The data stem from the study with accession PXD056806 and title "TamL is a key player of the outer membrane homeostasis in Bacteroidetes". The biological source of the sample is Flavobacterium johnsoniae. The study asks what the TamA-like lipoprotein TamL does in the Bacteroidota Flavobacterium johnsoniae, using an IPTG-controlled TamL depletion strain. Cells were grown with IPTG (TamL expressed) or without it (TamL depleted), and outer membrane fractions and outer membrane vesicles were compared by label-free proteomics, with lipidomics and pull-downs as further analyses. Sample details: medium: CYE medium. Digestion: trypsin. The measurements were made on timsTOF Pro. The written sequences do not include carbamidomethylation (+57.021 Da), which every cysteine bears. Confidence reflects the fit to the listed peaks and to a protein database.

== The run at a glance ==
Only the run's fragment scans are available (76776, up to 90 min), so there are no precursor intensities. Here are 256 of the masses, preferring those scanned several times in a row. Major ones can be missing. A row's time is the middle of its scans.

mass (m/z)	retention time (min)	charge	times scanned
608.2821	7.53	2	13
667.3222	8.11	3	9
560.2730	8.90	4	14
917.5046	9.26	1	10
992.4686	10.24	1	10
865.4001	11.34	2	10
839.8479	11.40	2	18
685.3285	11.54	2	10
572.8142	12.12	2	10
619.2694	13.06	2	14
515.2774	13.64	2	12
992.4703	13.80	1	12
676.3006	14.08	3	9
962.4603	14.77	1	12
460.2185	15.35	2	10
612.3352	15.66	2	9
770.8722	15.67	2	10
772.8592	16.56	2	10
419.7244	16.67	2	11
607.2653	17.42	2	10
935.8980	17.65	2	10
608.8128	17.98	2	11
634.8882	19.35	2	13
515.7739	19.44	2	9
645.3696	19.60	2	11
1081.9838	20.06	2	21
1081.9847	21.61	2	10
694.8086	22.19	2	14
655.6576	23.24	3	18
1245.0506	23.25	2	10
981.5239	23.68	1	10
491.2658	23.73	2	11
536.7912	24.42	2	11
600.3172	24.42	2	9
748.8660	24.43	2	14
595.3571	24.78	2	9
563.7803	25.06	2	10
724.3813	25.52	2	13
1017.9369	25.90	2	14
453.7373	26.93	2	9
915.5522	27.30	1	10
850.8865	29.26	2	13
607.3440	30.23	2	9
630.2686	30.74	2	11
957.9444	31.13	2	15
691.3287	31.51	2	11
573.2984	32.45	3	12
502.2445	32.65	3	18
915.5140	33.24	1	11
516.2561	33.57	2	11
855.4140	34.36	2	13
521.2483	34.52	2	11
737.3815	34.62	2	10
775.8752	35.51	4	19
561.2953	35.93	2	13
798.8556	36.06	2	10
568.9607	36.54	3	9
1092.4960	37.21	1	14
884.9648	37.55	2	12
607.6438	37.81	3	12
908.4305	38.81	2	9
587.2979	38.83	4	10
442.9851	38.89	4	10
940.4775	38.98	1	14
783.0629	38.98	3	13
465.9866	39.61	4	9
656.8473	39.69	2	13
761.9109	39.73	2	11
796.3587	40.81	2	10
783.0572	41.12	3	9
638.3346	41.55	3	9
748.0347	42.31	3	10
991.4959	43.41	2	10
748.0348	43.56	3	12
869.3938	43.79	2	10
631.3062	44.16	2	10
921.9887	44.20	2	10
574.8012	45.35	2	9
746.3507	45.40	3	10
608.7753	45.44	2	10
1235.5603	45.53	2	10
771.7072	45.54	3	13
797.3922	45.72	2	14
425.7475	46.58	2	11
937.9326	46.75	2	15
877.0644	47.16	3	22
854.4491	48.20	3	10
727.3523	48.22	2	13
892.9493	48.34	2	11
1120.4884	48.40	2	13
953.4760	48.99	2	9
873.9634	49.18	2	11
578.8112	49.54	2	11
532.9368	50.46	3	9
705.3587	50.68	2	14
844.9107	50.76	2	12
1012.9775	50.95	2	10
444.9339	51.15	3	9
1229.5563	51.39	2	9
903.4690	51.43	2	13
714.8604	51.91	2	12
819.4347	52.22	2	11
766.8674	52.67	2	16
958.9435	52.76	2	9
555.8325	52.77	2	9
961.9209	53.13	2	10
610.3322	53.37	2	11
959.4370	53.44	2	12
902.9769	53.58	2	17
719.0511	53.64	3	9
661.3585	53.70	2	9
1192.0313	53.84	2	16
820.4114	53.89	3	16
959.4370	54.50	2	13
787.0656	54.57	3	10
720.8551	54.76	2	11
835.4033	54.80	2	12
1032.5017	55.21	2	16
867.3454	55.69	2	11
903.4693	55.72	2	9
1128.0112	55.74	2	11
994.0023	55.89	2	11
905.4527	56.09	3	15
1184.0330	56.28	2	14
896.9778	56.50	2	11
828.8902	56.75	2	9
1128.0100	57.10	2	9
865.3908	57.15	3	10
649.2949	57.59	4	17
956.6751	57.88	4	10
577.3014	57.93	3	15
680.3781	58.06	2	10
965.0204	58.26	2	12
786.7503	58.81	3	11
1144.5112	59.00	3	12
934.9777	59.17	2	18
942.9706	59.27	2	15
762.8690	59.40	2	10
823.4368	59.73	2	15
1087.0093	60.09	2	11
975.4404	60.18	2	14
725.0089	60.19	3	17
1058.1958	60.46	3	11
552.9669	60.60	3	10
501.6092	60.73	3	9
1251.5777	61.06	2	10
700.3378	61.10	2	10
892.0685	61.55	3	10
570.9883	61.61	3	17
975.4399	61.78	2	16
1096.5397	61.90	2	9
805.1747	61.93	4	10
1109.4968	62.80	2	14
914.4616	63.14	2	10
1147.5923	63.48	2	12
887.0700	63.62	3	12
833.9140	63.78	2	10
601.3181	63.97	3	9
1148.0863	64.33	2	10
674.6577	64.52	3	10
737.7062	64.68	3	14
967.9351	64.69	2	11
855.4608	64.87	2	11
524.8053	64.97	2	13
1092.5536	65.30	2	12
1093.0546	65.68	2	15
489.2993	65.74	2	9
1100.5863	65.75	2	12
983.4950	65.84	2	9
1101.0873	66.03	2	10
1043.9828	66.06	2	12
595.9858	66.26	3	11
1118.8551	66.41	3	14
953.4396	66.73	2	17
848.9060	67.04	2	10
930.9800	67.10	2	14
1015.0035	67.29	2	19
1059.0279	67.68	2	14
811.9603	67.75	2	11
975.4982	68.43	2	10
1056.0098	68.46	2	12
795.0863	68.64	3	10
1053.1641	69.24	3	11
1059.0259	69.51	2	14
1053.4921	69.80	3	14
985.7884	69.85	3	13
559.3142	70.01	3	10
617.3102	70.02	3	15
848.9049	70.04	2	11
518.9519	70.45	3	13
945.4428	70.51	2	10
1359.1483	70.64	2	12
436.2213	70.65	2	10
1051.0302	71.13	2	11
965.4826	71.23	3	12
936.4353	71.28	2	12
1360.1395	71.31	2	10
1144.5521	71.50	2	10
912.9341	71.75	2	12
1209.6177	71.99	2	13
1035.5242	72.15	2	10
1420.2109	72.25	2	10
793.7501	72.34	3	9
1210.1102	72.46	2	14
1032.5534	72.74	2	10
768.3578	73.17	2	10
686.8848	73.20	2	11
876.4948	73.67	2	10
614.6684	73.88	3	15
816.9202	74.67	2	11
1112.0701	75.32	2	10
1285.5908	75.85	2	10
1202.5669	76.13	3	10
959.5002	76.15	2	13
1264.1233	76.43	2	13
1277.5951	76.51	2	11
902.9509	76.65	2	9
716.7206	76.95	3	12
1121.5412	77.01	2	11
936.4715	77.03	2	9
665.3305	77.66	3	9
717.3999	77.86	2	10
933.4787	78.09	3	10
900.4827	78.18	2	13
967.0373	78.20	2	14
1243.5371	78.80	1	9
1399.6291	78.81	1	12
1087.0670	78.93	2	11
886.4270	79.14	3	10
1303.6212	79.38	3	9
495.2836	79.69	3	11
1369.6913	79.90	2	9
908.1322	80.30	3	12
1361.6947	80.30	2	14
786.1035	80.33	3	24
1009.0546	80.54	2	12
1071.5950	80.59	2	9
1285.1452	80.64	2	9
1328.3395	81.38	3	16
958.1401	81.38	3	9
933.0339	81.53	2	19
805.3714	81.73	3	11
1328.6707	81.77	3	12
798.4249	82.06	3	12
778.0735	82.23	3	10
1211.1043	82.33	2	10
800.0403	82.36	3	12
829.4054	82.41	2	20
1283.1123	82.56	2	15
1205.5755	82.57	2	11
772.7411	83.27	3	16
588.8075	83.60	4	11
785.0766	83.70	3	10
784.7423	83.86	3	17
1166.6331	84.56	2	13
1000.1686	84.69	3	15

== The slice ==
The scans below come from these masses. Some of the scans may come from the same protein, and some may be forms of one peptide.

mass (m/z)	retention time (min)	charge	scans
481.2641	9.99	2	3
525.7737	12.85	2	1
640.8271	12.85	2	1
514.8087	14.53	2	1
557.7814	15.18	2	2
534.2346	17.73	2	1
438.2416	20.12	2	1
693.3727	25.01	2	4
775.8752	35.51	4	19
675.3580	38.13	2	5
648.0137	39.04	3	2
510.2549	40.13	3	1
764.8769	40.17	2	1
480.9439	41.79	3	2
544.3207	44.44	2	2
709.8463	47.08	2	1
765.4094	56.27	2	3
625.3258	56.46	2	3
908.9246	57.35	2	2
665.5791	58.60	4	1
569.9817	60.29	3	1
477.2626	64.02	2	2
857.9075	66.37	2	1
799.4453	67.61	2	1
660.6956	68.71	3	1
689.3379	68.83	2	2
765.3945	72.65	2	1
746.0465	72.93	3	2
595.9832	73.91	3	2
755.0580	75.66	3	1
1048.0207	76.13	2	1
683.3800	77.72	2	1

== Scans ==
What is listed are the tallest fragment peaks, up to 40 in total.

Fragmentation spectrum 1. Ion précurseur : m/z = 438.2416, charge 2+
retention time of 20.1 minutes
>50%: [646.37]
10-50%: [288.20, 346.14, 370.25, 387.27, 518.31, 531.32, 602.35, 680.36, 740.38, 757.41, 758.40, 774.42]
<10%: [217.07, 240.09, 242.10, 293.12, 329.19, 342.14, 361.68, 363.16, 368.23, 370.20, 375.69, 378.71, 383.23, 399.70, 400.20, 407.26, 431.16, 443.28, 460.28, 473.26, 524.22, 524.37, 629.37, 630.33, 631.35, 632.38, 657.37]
ID: TQQMVLR
Match probability: 99%
Source protein: Glycosidase (Fjoh_0171, A5FNK7)
Peak labels: 288.20 = y_2 | 370.25 = y_3-NH3 | 387.27 = y_3 | 518.31 = y_4 | 646.37 = y_5 | 757.41 = y_6-NH3 | 774.42 = y_6

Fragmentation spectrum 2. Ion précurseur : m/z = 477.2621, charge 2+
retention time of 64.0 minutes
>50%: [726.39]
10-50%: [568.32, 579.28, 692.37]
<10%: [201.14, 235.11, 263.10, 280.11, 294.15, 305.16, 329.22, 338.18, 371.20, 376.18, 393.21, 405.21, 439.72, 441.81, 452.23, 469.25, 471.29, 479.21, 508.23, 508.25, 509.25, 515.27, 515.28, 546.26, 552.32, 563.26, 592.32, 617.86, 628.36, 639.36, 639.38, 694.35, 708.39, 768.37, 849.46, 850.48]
ID: NISAVFFR
Match probability: 98%
Source protein: Glycosidase (Fjoh_0171, A5FNK7)
Peak labels: 305.16 = y_2-NH3 | 405.21 = int(SAVF) | 452.23 = y_3-NH3 | 469.25 = y_3 | 568.32 = y_4 | 639.36 = y_5 | 708.39 = y_6-H2O | 726.39 = y_6
Another precursor seems to contribute: DFLADVM[Oxidation]K [z=2] - 263.10 = b_2 | 294.15 = y_2 | 376.18 = b_3 | 393.21 = y_3 | 579.28 = y_5 | 692.37 = y_6

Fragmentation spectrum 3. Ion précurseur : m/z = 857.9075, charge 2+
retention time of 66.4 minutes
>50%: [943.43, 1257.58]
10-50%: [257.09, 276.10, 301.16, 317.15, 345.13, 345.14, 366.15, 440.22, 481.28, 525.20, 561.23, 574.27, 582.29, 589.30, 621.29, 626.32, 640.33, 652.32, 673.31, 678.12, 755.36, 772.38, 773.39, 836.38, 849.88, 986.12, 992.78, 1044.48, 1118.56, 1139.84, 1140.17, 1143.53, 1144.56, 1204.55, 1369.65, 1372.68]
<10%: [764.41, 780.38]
ID: DSAAINTVYNTAFGDR
Match probability: 90%
Source protein: NAD-dependent epimerase/dehydratase (Fjoh_0359, A5FN21)
Peak labels: 317.15 = a_4 | 345.14 = b_4 | 440.22 = b_5-H2O | 673.31 = b_7 | 755.36 = b_8-NH3 | 772.38 = b_8 | 780.38 = y_7 | 943.43 = y_8 | 1143.53 = y_10 | 1204.55 = b_12-NH3 | 1257.58 = y_11

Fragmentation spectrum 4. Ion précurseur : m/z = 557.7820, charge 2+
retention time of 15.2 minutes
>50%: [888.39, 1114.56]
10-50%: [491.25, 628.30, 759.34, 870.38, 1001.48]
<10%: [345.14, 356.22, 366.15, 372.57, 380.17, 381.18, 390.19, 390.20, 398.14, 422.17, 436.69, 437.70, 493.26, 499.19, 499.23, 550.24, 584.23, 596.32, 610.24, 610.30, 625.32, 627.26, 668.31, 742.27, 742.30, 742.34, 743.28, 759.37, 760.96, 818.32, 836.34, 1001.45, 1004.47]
ID: LIEMHTQDK
Match probability: 99%
Source protein: Glycosidase (Fjoh_0171, A5FNK7)
Peak labels: 345.14 = int(TQD) | 356.22 = b_3 | 380.17 = y_6++ | 390.20 = y_3 | 491.25 = y_4 | 610.30 = y_5-H2O | 628.30 = y_5 | 759.34 = y_6 | 870.38 = y_7-H2O | 888.39 = y_7 | 1001.48 = y_8 | 1114.56 = parent

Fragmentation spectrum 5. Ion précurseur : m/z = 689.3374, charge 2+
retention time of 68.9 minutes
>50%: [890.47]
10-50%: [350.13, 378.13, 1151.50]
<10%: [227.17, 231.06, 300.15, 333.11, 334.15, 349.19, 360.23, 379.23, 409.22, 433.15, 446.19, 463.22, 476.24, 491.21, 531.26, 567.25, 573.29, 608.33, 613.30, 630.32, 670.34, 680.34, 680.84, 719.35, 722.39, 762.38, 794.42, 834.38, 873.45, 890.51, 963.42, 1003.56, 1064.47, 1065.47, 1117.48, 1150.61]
ID: LISTEDFYSFR
Match probability: 99%
Source protein: Glycosidase (Fjoh_0171, A5FNK7)
Peak labels: 227.17 = b_2 | 409.22 = y_3 | 567.25 = y_9-H2O++ | 680.34 = parent-H2O++ | 680.84 = parent-H2O++ M+1 | 719.35 = y_5 | 834.38 = y_6 | 963.42 = y_7 | 1064.47 = y_8 | 1065.47 = y_8 M+1 | 1151.50 = y_9

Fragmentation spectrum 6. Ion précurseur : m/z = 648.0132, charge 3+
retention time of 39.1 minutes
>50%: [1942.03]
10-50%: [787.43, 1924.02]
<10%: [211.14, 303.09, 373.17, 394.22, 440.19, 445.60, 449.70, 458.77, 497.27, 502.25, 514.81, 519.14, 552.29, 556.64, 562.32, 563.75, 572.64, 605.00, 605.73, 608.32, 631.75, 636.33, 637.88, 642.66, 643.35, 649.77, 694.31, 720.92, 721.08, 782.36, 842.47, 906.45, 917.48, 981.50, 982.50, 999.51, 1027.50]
ID: EEDKNLANIKPLETTAR
Match probability: 90%
Source protein: Fjo10 (fjo10, Q9EZL5)
Peak labels: 394.22 = y_7++ | 514.81 = y_9++ | 605.00 = y_16+++ | 720.92 = y_13++ | 782.36 = b_7-H2O | 787.43 = y_7 | 842.47 = y_15++ | 999.51 = a_9 | 1027.50 = b_9 | 1942.03 = parent

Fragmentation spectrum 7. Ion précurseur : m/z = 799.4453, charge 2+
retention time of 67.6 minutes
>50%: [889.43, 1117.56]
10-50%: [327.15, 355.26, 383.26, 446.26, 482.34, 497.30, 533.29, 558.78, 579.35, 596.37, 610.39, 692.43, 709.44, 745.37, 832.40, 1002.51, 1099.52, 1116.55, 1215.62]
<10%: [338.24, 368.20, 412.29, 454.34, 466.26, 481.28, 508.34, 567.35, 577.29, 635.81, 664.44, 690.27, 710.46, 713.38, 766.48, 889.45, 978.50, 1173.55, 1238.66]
ID: GVLLVNLGSPDSPTTK
Match probability: 99%
Source protein: Ferrochelatase (hemH, A5FLE0)
Peak labels: 383.26 = b_4 | 446.26 = y_4 | 454.34 = a_5 | 482.34 = b_5 | 533.29 = y_5 | 558.78 = y_11++ | 579.35 = b_6-NH3 | 596.37 = b_6 | 692.43 = b_7-NH3 | 745.37 = y_7 | 766.48 = b_8 | 832.40 = y_8 | 889.43 = y_9 | 1002.51 = y_10 | 1099.52 = y_11-NH3 | 1116.55 = y_11 | 1215.62 = y_12

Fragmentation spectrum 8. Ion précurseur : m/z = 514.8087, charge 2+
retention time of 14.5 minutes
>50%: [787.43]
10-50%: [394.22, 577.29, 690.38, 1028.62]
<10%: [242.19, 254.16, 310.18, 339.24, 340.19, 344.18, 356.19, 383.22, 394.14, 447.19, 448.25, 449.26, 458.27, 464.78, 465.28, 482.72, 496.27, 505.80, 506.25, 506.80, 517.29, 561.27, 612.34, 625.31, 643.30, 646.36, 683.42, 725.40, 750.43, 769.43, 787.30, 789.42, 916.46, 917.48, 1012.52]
ID: IKPLETTAR
Match probability: 99%
Source protein: Fjo10 (fjo10, Q9EZL5)
Peak labels: 242.19 = b_2 | 339.24 = b_3 | 340.19 = int(PLE) | 344.18 = int(LET) | 383.22 = b_7-H2O++ | 394.22 = y_7++ | 448.25 = y_4 | 449.26 = y_8-H2O++ | 458.27 = y_8++ | 505.80 = parent-H2O++ | 577.29 = y_5 | 690.38 = y_6 | 769.43 = y_7-H2O | 787.43 = y_7

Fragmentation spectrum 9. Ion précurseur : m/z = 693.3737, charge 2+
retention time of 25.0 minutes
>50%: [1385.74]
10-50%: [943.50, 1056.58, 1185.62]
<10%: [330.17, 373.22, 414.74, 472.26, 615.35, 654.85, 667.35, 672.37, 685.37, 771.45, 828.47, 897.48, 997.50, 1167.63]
ID: unknown

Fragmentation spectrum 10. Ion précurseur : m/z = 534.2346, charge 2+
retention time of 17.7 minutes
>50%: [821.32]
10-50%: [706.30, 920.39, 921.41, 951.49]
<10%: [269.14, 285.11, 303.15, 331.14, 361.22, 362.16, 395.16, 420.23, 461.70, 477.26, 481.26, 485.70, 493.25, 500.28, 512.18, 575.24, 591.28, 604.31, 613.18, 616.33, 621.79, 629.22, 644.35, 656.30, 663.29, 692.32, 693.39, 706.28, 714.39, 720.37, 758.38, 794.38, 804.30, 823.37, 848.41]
ID: FVDDDDSVR
Match probability: 99%
Source protein: Glycosidase (Fjoh_0171, A5FNK7)
Peak labels: 361.22 = y_3 | 591.28 = y_5 | 706.30 = y_6 | 804.30 = y_7-NH3 | 821.32 = y_7 | 920.39 = y_8

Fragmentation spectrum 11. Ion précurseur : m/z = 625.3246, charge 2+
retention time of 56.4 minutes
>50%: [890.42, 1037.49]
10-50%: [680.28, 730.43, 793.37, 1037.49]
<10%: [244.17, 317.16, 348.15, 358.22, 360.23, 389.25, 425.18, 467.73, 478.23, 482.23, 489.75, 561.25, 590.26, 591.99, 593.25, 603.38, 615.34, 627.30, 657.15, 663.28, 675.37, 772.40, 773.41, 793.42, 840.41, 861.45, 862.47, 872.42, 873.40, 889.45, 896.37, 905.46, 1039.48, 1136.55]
ID: VIFPISDSESR
Match probability: 99%
Source protein: Glycosidase (Fjoh_0171, A5FNK7)
Peak labels: 360.23 = b_3 | 478.23 = y_4 | 593.25 = y_5 | 680.28 = y_6 | 793.37 = y_7 | 872.42 = y_8-H2O | 873.40 = y_8-NH3 | 890.42 = y_8 | 1037.49 = y_9

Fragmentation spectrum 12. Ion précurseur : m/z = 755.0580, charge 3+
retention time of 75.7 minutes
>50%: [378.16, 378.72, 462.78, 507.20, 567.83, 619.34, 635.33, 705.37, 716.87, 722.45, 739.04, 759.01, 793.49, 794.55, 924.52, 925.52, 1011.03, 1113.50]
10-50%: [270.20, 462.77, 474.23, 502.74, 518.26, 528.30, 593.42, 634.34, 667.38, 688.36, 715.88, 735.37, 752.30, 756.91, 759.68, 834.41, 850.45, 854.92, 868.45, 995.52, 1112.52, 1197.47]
ID: IRPIIEAMQVDYEAMTLNR
Match probability: 90%
Source protein: Glycosidase (Fjoh_0171, A5FNK7)
Peak labels: 462.77 = b_8++ | 567.83 = b_10-NH3++ | 593.42 = b_5 | 634.34 = y_5 | 705.37 = y_6 | 722.45 = b_6 | 793.49 = b_7 | 834.41 = y_7 | 924.52 = b_8 | 1112.52 = y_9

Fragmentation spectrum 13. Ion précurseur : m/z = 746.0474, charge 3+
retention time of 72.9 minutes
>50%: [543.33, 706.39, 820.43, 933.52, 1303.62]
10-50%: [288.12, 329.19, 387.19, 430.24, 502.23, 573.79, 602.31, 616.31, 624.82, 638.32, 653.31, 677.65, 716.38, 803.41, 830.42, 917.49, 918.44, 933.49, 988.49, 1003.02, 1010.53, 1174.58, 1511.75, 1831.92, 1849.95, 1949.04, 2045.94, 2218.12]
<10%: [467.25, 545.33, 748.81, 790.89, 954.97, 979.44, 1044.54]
ID: TDAVSKLDGTWELNYITGPR
Match probability: 99%
Source protein: DUF306 domain-containing protein (Fjoh_4760, A5FAL0)
Peak labels: 288.12 = b_3 | 329.19 = y_3 | 387.19 = b_4 | 430.24 = y_4 | 467.25 = y_8++ | 543.33 = y_5 | 602.31 = b_6 | 616.31 = y_10-NH3++ | 624.82 = y_10++ | 706.39 = y_6 | 803.41 = y_7-NH3 | 820.43 = y_7 | 830.42 = b_8 | 933.52 = y_8 | 988.49 = b_10 | 1010.53 = y_18++ | 1044.54 = y_9-H2O | 1174.58 = b_11 | 1303.62 = b_12 | 1831.92 = y_16-H2O | 1849.95 = y_16 | 1949.04 = y_17

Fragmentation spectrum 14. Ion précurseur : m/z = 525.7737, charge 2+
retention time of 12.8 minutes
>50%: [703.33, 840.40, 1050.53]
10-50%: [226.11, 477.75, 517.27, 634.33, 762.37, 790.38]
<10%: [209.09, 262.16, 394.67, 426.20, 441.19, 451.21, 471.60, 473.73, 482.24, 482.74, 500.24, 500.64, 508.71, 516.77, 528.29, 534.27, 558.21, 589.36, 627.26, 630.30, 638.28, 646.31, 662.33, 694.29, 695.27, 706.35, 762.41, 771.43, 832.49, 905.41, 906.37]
ID: PLHGEGAQNK
Match probability: 99%
Source protein: Glycosidase (Fjoh_0171, A5FNK7)
Peak labels: 500.24 = y_5-NH3 | 516.77 = parent-H2O++ | 517.27 = y_5 | 534.27 = b_5 | 634.33 = a_7 | 646.31 = y_6 | 662.33 = b_7 | 703.33 = y_7 | 790.38 = b_8 | 840.40 = y_8 | 1050.53 = parent

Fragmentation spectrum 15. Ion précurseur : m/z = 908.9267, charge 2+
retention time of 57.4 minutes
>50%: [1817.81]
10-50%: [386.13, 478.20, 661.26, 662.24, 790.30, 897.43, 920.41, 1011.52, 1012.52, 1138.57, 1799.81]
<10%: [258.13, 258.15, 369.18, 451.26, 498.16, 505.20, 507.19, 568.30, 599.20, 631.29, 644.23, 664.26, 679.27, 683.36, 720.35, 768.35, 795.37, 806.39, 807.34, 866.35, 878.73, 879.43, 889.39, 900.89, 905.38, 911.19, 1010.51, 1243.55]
ID: NSDSFQQISETEIYR
Match probability: 90%
Source protein: Beta-carotene 15,15'-monooxygenase (SAMN05444388_105143, A0A1M5NVV2)
Peak labels: 386.13 = b_4-H2O | 451.26 = y_3 | 478.20 = int(DSFQ) | 661.26 = b_6-H2O | 662.24 = b_6-NH3 | 679.27 = b_6 | 790.30 = b_7-NH3 | 879.43 = y_7-H2O | 897.43 = y_7 | 920.41 = b_8 | 1010.51 = y_8 | 1138.57 = y_9

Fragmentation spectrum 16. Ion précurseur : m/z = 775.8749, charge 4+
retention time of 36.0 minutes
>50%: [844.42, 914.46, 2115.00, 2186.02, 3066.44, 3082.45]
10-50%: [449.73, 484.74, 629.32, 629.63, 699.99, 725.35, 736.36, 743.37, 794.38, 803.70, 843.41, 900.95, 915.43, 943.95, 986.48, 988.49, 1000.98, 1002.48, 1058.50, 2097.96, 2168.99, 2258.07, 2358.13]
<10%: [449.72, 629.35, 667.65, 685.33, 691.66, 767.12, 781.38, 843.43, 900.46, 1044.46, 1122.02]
ID: none found

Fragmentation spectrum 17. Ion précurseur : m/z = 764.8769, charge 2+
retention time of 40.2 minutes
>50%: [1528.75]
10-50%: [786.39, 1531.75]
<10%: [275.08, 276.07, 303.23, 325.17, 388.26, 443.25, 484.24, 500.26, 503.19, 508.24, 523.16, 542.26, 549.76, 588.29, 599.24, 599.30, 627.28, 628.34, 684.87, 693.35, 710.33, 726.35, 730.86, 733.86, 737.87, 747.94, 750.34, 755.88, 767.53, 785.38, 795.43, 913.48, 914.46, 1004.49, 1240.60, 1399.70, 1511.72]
ID: CNLDLKPYTYNK
Match probability: 90%
Source protein: Lycopene beta and epsilon cyclase (Fjoh_0926, A5FLG7)
Peak labels: 503.19 = b_4 | 508.24 = y_4-NH3 | 684.87 = y_11++ | 726.35 = b_6-H2O | 755.88 = parent-H2O++ | 785.38 = y_6 | 913.48 = y_7 | 1004.49 = b_8 | 1528.75 = parent

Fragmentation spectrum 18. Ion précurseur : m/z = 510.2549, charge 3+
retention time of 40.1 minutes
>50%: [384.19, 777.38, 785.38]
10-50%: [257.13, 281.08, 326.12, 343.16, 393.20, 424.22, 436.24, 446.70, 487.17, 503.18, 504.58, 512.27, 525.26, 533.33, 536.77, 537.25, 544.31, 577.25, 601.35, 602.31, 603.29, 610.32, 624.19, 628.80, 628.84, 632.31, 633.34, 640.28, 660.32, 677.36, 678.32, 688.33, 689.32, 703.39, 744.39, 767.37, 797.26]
ID: CNLDLKPYTYNK
Match probability: 90%
Source protein: Lycopene beta and epsilon cyclase (Fjoh_0926, A5FLG7)
Peak labels: 343.16 = int(NLD) | 384.19 = y_6-H2O++ | 393.20 = y_6++ | 424.22 = y_3 | 503.18 = b_4 | 504.58 = parent-NH3+++ | 525.26 = y_4 | 688.33 = y_5 | 767.37 = y_6-H2O | 785.38 = y_6

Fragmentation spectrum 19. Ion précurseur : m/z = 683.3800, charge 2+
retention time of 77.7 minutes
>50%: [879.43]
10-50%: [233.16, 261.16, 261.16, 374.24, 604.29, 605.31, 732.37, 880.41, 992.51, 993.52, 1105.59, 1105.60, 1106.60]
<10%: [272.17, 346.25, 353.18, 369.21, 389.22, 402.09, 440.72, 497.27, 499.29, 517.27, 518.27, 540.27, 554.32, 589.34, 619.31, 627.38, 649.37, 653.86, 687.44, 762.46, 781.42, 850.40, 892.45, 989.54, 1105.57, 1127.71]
ID: IFIIFQSLNDR
Match probability: 99%
Source protein: histidine kinase (SAMN05444388_104229, A0A1M5MNC3)
Peak labels: 233.16 = a_2 | 261.16 = b_2 | 346.25 = a_3 | 374.24 = b_3 | 389.22 = int(IFQ) | 517.27 = y_4 | 732.37 = y_6 | 762.46 = b_6 | 879.43 = y_7 | 992.51 = y_8 | 1105.60 = y_9

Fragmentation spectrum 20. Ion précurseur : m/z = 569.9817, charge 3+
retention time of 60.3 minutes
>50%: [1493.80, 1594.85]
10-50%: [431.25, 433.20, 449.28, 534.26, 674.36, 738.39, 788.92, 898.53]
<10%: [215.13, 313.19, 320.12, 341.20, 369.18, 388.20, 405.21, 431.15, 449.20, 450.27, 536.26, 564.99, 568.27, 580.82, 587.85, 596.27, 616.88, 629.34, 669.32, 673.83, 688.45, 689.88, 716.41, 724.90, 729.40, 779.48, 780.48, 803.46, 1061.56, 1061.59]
ID: ITFDGLYPNKKPTIT
Match probability: 99%
Source protein: DUF306 domain-containing protein (Fjoh_4760, A5FAL0)
Peak labels: 431.25 = y_4 | 433.20 = int(FDGL) | 534.26 = b_5 | 587.85 = y_10++ | 629.34 = b_6-H2O | 729.40 = b_13-H2O++ | 738.39 = b_13++ | 788.92 = y_14-H2O++ | 898.53 = y_8 | 1061.59 = y_9 | 1493.80 = y_13 | 1594.85 = y_14

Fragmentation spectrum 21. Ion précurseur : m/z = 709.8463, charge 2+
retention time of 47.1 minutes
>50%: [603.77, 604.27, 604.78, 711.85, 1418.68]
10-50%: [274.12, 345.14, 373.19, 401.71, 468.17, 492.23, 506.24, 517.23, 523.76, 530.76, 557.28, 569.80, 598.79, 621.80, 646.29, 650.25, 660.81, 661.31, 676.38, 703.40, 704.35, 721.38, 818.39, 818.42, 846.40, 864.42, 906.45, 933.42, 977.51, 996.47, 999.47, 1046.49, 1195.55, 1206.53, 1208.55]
ID: VICLDNFSTGHR
Match probability: 99%
Source protein: NAD-dependent epimerase/dehydratase (Fjoh_0359, A5FN21)
Peak labels: 373.19 = b_3 | 523.76 = y_9++ | 557.28 = y_5 | 603.77 = y_10++ | 604.27 = y_10++ M+1 | 604.78 = y_10++ M+2 | 704.35 = y_6 | 818.39 = y_7 | 933.42 = y_8 | 1046.49 = y_9 | 1206.53 = y_10 | 1418.68 = parent

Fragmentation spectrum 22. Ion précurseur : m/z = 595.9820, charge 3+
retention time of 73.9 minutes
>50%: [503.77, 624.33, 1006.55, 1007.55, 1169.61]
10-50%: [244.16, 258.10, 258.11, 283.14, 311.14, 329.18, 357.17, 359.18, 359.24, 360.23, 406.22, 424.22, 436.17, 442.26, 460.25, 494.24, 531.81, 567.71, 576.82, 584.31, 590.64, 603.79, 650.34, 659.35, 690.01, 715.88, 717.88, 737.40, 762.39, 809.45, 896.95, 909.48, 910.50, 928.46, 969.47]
ID: GAEVLFYPTAIGWHPK
Match probability: 90%
Source protein: Nitrilase/cyanide hydratase and apolipoprotein N-acyltransferase (Fjoh_3416, A5FEE2)
Peak labels: 258.11 = b_3 | 283.14 = int(FY-CO) | 311.14 = int(FY) | 329.18 = a_4 | 357.17 = b_4 | 360.23 = int(VLF) | 424.22 = int(LFY) | 503.77 = y_9++ | 624.33 = y_5 | 650.34 = y_11-NH3++ | 737.40 = y_6 | 762.39 = b_7-H2O | 909.48 = y_8 | 1006.55 = y_9 | 1169.61 = y_10

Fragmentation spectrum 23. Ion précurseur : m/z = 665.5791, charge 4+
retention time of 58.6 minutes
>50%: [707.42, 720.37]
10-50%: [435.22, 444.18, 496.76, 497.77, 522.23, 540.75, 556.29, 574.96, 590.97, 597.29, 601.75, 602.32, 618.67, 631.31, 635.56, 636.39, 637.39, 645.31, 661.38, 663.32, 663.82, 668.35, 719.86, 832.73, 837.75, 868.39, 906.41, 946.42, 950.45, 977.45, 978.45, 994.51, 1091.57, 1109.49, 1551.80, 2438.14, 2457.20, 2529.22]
ID: MAGIYHNSAYIIDTDGTEAGLYRK
Match probability: 90%
Source protein: Nitrilase/cyanide hydratase and apolipoprotein N-acyltransferase (Fjoh_3416, A5FEE2)
Peak labels: 497.77 = y_9++ | 597.29 = y_11-NH3++ | 636.39 = y_5 | 663.32 = y_12++ | 663.82 = y_12++ M+1 | 707.42 = y_6 | 719.86 = y_13++ | 1091.57 = y_10-H2O | 1551.80 = y_14 | 2457.20 = y_22

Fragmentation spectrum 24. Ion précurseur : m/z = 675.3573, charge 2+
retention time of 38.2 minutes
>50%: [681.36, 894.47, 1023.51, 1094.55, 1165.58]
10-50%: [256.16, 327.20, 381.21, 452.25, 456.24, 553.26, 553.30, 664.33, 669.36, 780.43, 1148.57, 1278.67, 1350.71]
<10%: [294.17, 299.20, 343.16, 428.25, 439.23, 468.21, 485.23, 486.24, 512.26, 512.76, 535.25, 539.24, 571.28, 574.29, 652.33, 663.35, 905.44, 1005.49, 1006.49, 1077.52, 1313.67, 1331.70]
ID: AIAAENVQTASFK
Match probability: 99%
Source protein: Fjo10 (fjo10, Q9EZL5)
Peak labels: 256.16 = b_3 | 327.20 = b_4 | 343.16 = int(ENV) | 381.21 = y_3 | 428.25 = a_5 | 439.23 = y_8-NH3++ | 452.25 = y_4 | 456.24 = b_5 | 512.26 = y_9++ | 553.26 = b_6-NH3 | 553.30 = y_5 | 574.29 = y_11-H2O++ | 652.33 = b_7-NH3 | 663.35 = y_6-H2O | 664.33 = y_6-NH3 | 669.36 = b_7 | 681.36 = y_6 | 780.43 = y_7 | 894.47 = y_8 | 1005.49 = y_9-H2O | 1006.49 = y_9-NH3 | 1023.51 = y_9 | 1077.52 = y_10-NH3 | 1094.55 = y_10 | 1148.57 = y_11-NH3 | 1165.58 = y_11 | 1278.67 = y_12

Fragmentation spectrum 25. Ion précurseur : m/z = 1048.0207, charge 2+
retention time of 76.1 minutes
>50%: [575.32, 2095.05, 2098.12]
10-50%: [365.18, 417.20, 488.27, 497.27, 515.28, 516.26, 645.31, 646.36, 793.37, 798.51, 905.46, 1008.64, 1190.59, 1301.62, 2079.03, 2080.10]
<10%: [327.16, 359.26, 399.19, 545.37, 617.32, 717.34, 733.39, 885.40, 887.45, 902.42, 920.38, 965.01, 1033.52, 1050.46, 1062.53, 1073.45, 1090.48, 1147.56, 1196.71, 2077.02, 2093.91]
ID: SSELVEFLQNNTSAPLSMK
Match probability: 99%
Source protein: Lycopene beta and epsilon cyclase (Fjoh_0926, A5FLG7)
Peak labels: 365.18 = y_3 | 399.19 = b_4-H2O | 417.20 = b_4 | 488.27 = a_5 | 516.26 = b_5 | 575.32 = y_5 | 645.31 = b_6 | 646.36 = y_6 | 717.34 = y_13-NH3++ | 733.39 = y_7 | 887.45 = b_8-H2O | 905.46 = b_8 | 1033.52 = b_9 | 1062.53 = y_10 | 1147.56 = b_10 | 1190.59 = y_11

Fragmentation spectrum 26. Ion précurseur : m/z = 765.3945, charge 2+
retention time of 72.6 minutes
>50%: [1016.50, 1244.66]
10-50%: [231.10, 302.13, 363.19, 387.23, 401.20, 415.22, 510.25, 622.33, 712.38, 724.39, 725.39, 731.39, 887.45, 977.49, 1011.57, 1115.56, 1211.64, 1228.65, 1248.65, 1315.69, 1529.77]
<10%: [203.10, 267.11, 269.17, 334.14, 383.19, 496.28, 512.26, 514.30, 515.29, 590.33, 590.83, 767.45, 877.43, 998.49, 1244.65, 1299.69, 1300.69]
ID: TEALVEYTLFSEK
Match probability: 99%
Source protein: Lycopene beta and epsilon cyclase (Fjoh_0926, A5FLG7)
Peak labels: 203.10 = a_2 | 231.10 = b_2 | 302.13 = b_3 | 363.19 = y_3 | 387.23 = a_4 | 415.22 = b_4 | 496.28 = b_5-H2O | 510.25 = y_4 | 724.39 = y_6 | 887.45 = y_7 | 998.49 = y_8-H2O | 1016.50 = y_8 | 1115.56 = y_9 | 1228.65 = y_10 | 1299.69 = y_11 | 1300.69 = y_11 M+1 | 1529.77 = parent

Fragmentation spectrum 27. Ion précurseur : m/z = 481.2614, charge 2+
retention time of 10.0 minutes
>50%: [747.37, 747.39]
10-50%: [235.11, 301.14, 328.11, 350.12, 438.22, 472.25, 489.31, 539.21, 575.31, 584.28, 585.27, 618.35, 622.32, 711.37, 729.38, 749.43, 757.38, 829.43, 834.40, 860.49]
ID: TLEEDVKK
Match probability: 99%
Source protein: Pantothenate synthetase (panC, A0A1M5R6N5)
Peak labels: 489.31 = y_4 | 618.35 = y_5 | 729.38 = y_6-H2O | 747.39 = y_6 | 860.49 = y_7

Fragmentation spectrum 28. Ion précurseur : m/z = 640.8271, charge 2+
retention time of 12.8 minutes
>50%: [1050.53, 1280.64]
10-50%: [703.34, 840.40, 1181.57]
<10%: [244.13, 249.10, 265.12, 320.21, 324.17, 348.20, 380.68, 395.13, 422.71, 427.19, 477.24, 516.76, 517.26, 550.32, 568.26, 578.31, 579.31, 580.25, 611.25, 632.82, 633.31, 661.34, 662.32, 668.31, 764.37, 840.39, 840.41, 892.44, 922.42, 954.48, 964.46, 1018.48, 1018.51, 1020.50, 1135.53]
Compared with scan 14, the neutral mass is about 230.11 Da heavier. Recurring here: scan 14's y_7 and y_8. Shifted by that mass: scan 14's b_5 to 764.37 (b_7 here), b_7 to 892.44 (b_9 here), b_8 to 1020.50 (b_10 here).
ID: VMPLHGEGAQNK
Match probability: 99%
Source protein: Glycosidase (Fjoh_0171, A5FNK7)
Peak labels: 244.13 = y_2-NH3 | 348.20 = int(PLH) | 477.24 = y_9++ | 516.76 = y_10-H2O++ | 517.26 = y_10-NH3++ | 550.32 = a_5 | 578.31 = b_5 | 703.34 = y_7 | 764.37 = b_7 | 840.40 = y_8 | 892.44 = b_9 | 1020.50 = b_10 | 1050.53 = y_10 | 1181.57 = y_11 | 1280.64 = parent

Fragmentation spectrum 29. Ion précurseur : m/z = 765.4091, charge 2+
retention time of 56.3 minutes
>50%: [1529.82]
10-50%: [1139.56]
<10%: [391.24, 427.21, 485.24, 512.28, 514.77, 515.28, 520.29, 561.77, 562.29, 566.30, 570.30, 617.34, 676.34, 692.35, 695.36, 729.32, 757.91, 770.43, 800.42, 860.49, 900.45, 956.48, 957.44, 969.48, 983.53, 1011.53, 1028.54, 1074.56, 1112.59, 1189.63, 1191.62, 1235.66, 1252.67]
ID: GILDRDNNLQIMK
Match probability: 90%
Source protein: Glycosidase (Fjoh_0171, A5FNK7)
Peak labels: 391.24 = y_3 | 561.77 = b_10-NH3++ | 566.30 = y_9++ | 570.30 = b_10++ | 692.35 = b_12++ | 983.53 = a_9 | 1011.53 = b_9 | 1139.56 = b_10 | 1235.66 = b_11-NH3 | 1252.67 = b_11 | 1529.82 = parent

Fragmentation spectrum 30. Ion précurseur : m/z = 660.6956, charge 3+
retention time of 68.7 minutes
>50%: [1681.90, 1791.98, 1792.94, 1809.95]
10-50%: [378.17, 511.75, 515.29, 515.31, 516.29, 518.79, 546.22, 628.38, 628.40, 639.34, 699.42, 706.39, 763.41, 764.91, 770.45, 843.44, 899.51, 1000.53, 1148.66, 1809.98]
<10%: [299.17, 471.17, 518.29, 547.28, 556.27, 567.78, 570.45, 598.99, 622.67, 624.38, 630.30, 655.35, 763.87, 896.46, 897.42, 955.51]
ID: AVQGVDYVLHQAALGSVPR
Match probability: 99%
Source protein: NAD-dependent epimerase/dehydratase (Fjoh_0359, A5FN21)
Peak labels: 299.17 = b_3 | 378.17 = int(VDY) | 515.29 = y_5 | 518.29 = y_10++ | 518.79 = y_10++ M+1 | 624.38 = y_12++ | 628.38 = y_6 | 699.42 = y_7 | 763.41 = y_14++ | 770.45 = y_8 | 1148.66 = y_11 | 1681.90 = y_16 | 1791.98 = y_17-H2O | 1792.94 = y_17-NH3 | 1809.95 = y_17

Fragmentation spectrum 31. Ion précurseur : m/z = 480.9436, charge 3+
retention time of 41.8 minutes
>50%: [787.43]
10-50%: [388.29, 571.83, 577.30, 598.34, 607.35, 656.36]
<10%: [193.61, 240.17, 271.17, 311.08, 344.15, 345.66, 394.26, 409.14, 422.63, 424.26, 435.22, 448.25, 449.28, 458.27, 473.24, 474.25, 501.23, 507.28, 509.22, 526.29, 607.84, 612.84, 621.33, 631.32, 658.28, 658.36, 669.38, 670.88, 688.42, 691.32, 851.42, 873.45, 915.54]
Relative to scan 8, this peptide measures about 412.21 Da heavier. Shared peaks include scan 8's y_4, y_5, y_7 and y_8++.
ID: NLANIKPLETTAR
Match probability: 99%
Source protein: Fjo10 (fjo10, Q9EZL5)
Peak labels: 271.17 = a_3 | 424.26 = b_8-NH3++ | 448.25 = y_4 | 458.27 = y_8++ | 526.29 = b_5 | 571.83 = y_10++ | 577.30 = y_5 | 598.34 = b_11++ | 607.35 = y_11++ | 787.43 = y_7 | 915.54 = y_8

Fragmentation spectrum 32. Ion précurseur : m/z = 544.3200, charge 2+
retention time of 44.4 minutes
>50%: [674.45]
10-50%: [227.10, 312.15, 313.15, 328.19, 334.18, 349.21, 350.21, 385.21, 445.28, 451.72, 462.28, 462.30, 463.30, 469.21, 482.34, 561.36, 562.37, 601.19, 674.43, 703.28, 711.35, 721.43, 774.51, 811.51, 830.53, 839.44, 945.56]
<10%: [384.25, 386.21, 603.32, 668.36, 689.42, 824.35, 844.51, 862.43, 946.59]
ID: unassigned

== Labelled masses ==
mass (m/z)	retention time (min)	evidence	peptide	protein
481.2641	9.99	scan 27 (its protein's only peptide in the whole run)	TLEEDVKK	panC (rests on one peptide)
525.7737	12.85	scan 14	PLHGEGAQNK	Glycosidase (A5FNK7)
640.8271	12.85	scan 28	VMPLHGEGAQNK	Glycosidase (A5FNK7)
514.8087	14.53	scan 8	IKPLETTAR	fjo10
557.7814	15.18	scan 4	LIEMHTQDK	Glycosidase (A5FNK7)
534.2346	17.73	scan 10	FVDDDDSVR	Glycosidase (A5FNK7)
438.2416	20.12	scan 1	TQQMVLR	Glycosidase (A5FNK7)
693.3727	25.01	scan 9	unknown	-
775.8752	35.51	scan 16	unknown	-
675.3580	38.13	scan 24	AIAAENVQTASFK	fjo10
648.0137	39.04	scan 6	EEDKNLANIKPLETTAR	fjo10
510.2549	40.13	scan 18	CNLDLKPYTYNK	Lycopene beta and epsilon cyclase (A5FLG7)
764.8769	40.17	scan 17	CNLDLKPYTYNK	Lycopene beta and epsilon cyclase (A5FLG7)
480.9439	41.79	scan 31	NLANIKPLETTAR	fjo10
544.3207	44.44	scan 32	unknown	-
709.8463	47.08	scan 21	VICLDNFSTGHR	NAD-dependent epimerase/dehydratase (A5FN21)
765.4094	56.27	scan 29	GILDRDNNLQIMK	Glycosidase (A5FNK7)
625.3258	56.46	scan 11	VIFPISDSESR	Glycosidase (A5FNK7)
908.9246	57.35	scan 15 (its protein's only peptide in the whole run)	NSDSFQQISETEIYR	Beta-carotene 15,15'-monooxygenase (A0A1M5NVV2) (rests on one peptide)
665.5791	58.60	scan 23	MAGIYHNSAYIIDTDGTEAGLYRK	Nitrilase/cyanide hydratase and apolipoprotein N-acyltransferase (A5FEE2)
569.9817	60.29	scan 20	ITFDGLYPNKKPTIT	DUF306 domain-containing protein (A5FAL0)
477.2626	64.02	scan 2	NISAVFFR	Glycosidase (A5FNK7)
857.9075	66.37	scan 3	DSAAINTVYNTAFGDR	NAD-dependent epimerase/dehydratase (A5FN21)
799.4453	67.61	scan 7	GVLLVNLGSPDSPTTK	hemH
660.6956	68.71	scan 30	AVQGVDYVLHQAALGSVPR	NAD-dependent epimerase/dehydratase (A5FN21)
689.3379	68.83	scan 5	LISTEDFYSFR	Glycosidase (A5FNK7)
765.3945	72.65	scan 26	TEALVEYTLFSEK	Lycopene beta and epsilon cyclase (A5FLG7)
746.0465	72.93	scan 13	TDAVSKLDGTWELNYITGPR	DUF306 domain-containing protein (A5FAL0)
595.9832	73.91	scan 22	GAEVLFYPTAIGWHPK	Nitrilase/cyanide hydratase and apolipoprotein N-acyltransferase (A5FEE2)
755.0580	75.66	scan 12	IRPIIEAMQVDYEAMTLNR	Glycosidase (A5FNK7)
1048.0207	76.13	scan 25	SSELVEFLQNNTSAPLSMK	Lycopene beta and epsilon cyclase (A5FLG7)
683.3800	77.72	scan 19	IFIIFQSLNDR	histidine kinase (A0A1M5MNC3)

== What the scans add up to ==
- Scans 1, 2, 4, 5, 10, 11, 12, 14, 28 and 29: 10 peptides of Glycosidase (Fjoh_0171, A5FNK7). These scans cover residues 31-37, 63-70, 75-93, 153-165, 190-198, 262-272, 282-290 and 307-329 of its 488 residues.
- Scans 3, 21 and 30: 3 peptides of NAD-dependent epimerase/dehydratase (Fjoh_0359, A5FN21). These scans cover residues 33-44, 72-90 and 238-253 of its 327 residues.
- Scans 6, 8, 24 and 31: 4 peptides of Fjo10 (fjo10, Q9EZL5). These scans cover residues 23-39 and 43-55 of its 125 residues.
- Scans 13 and 20: 2 peptides of DUF306 domain-containing protein (Fjoh_4760, A5FAL0). These scans cover residues 26-60 of its 145 residues.
- Scans 17, 18, 25 and 26: 3 peptides of Lycopene beta and epsilon cyclase (Fjoh_0926, A5FLG7). These scans cover residues 83-94, 209-221 and 294-312 of its 389 residues.
- Scans 22 and 23: 2 peptides of Nitrilase/cyanide hydratase and apolipoprotein N-acyltransferase (Fjoh_3416, A5FEE2). These scans cover residues 95-118 and 171-186 of its 296 residues.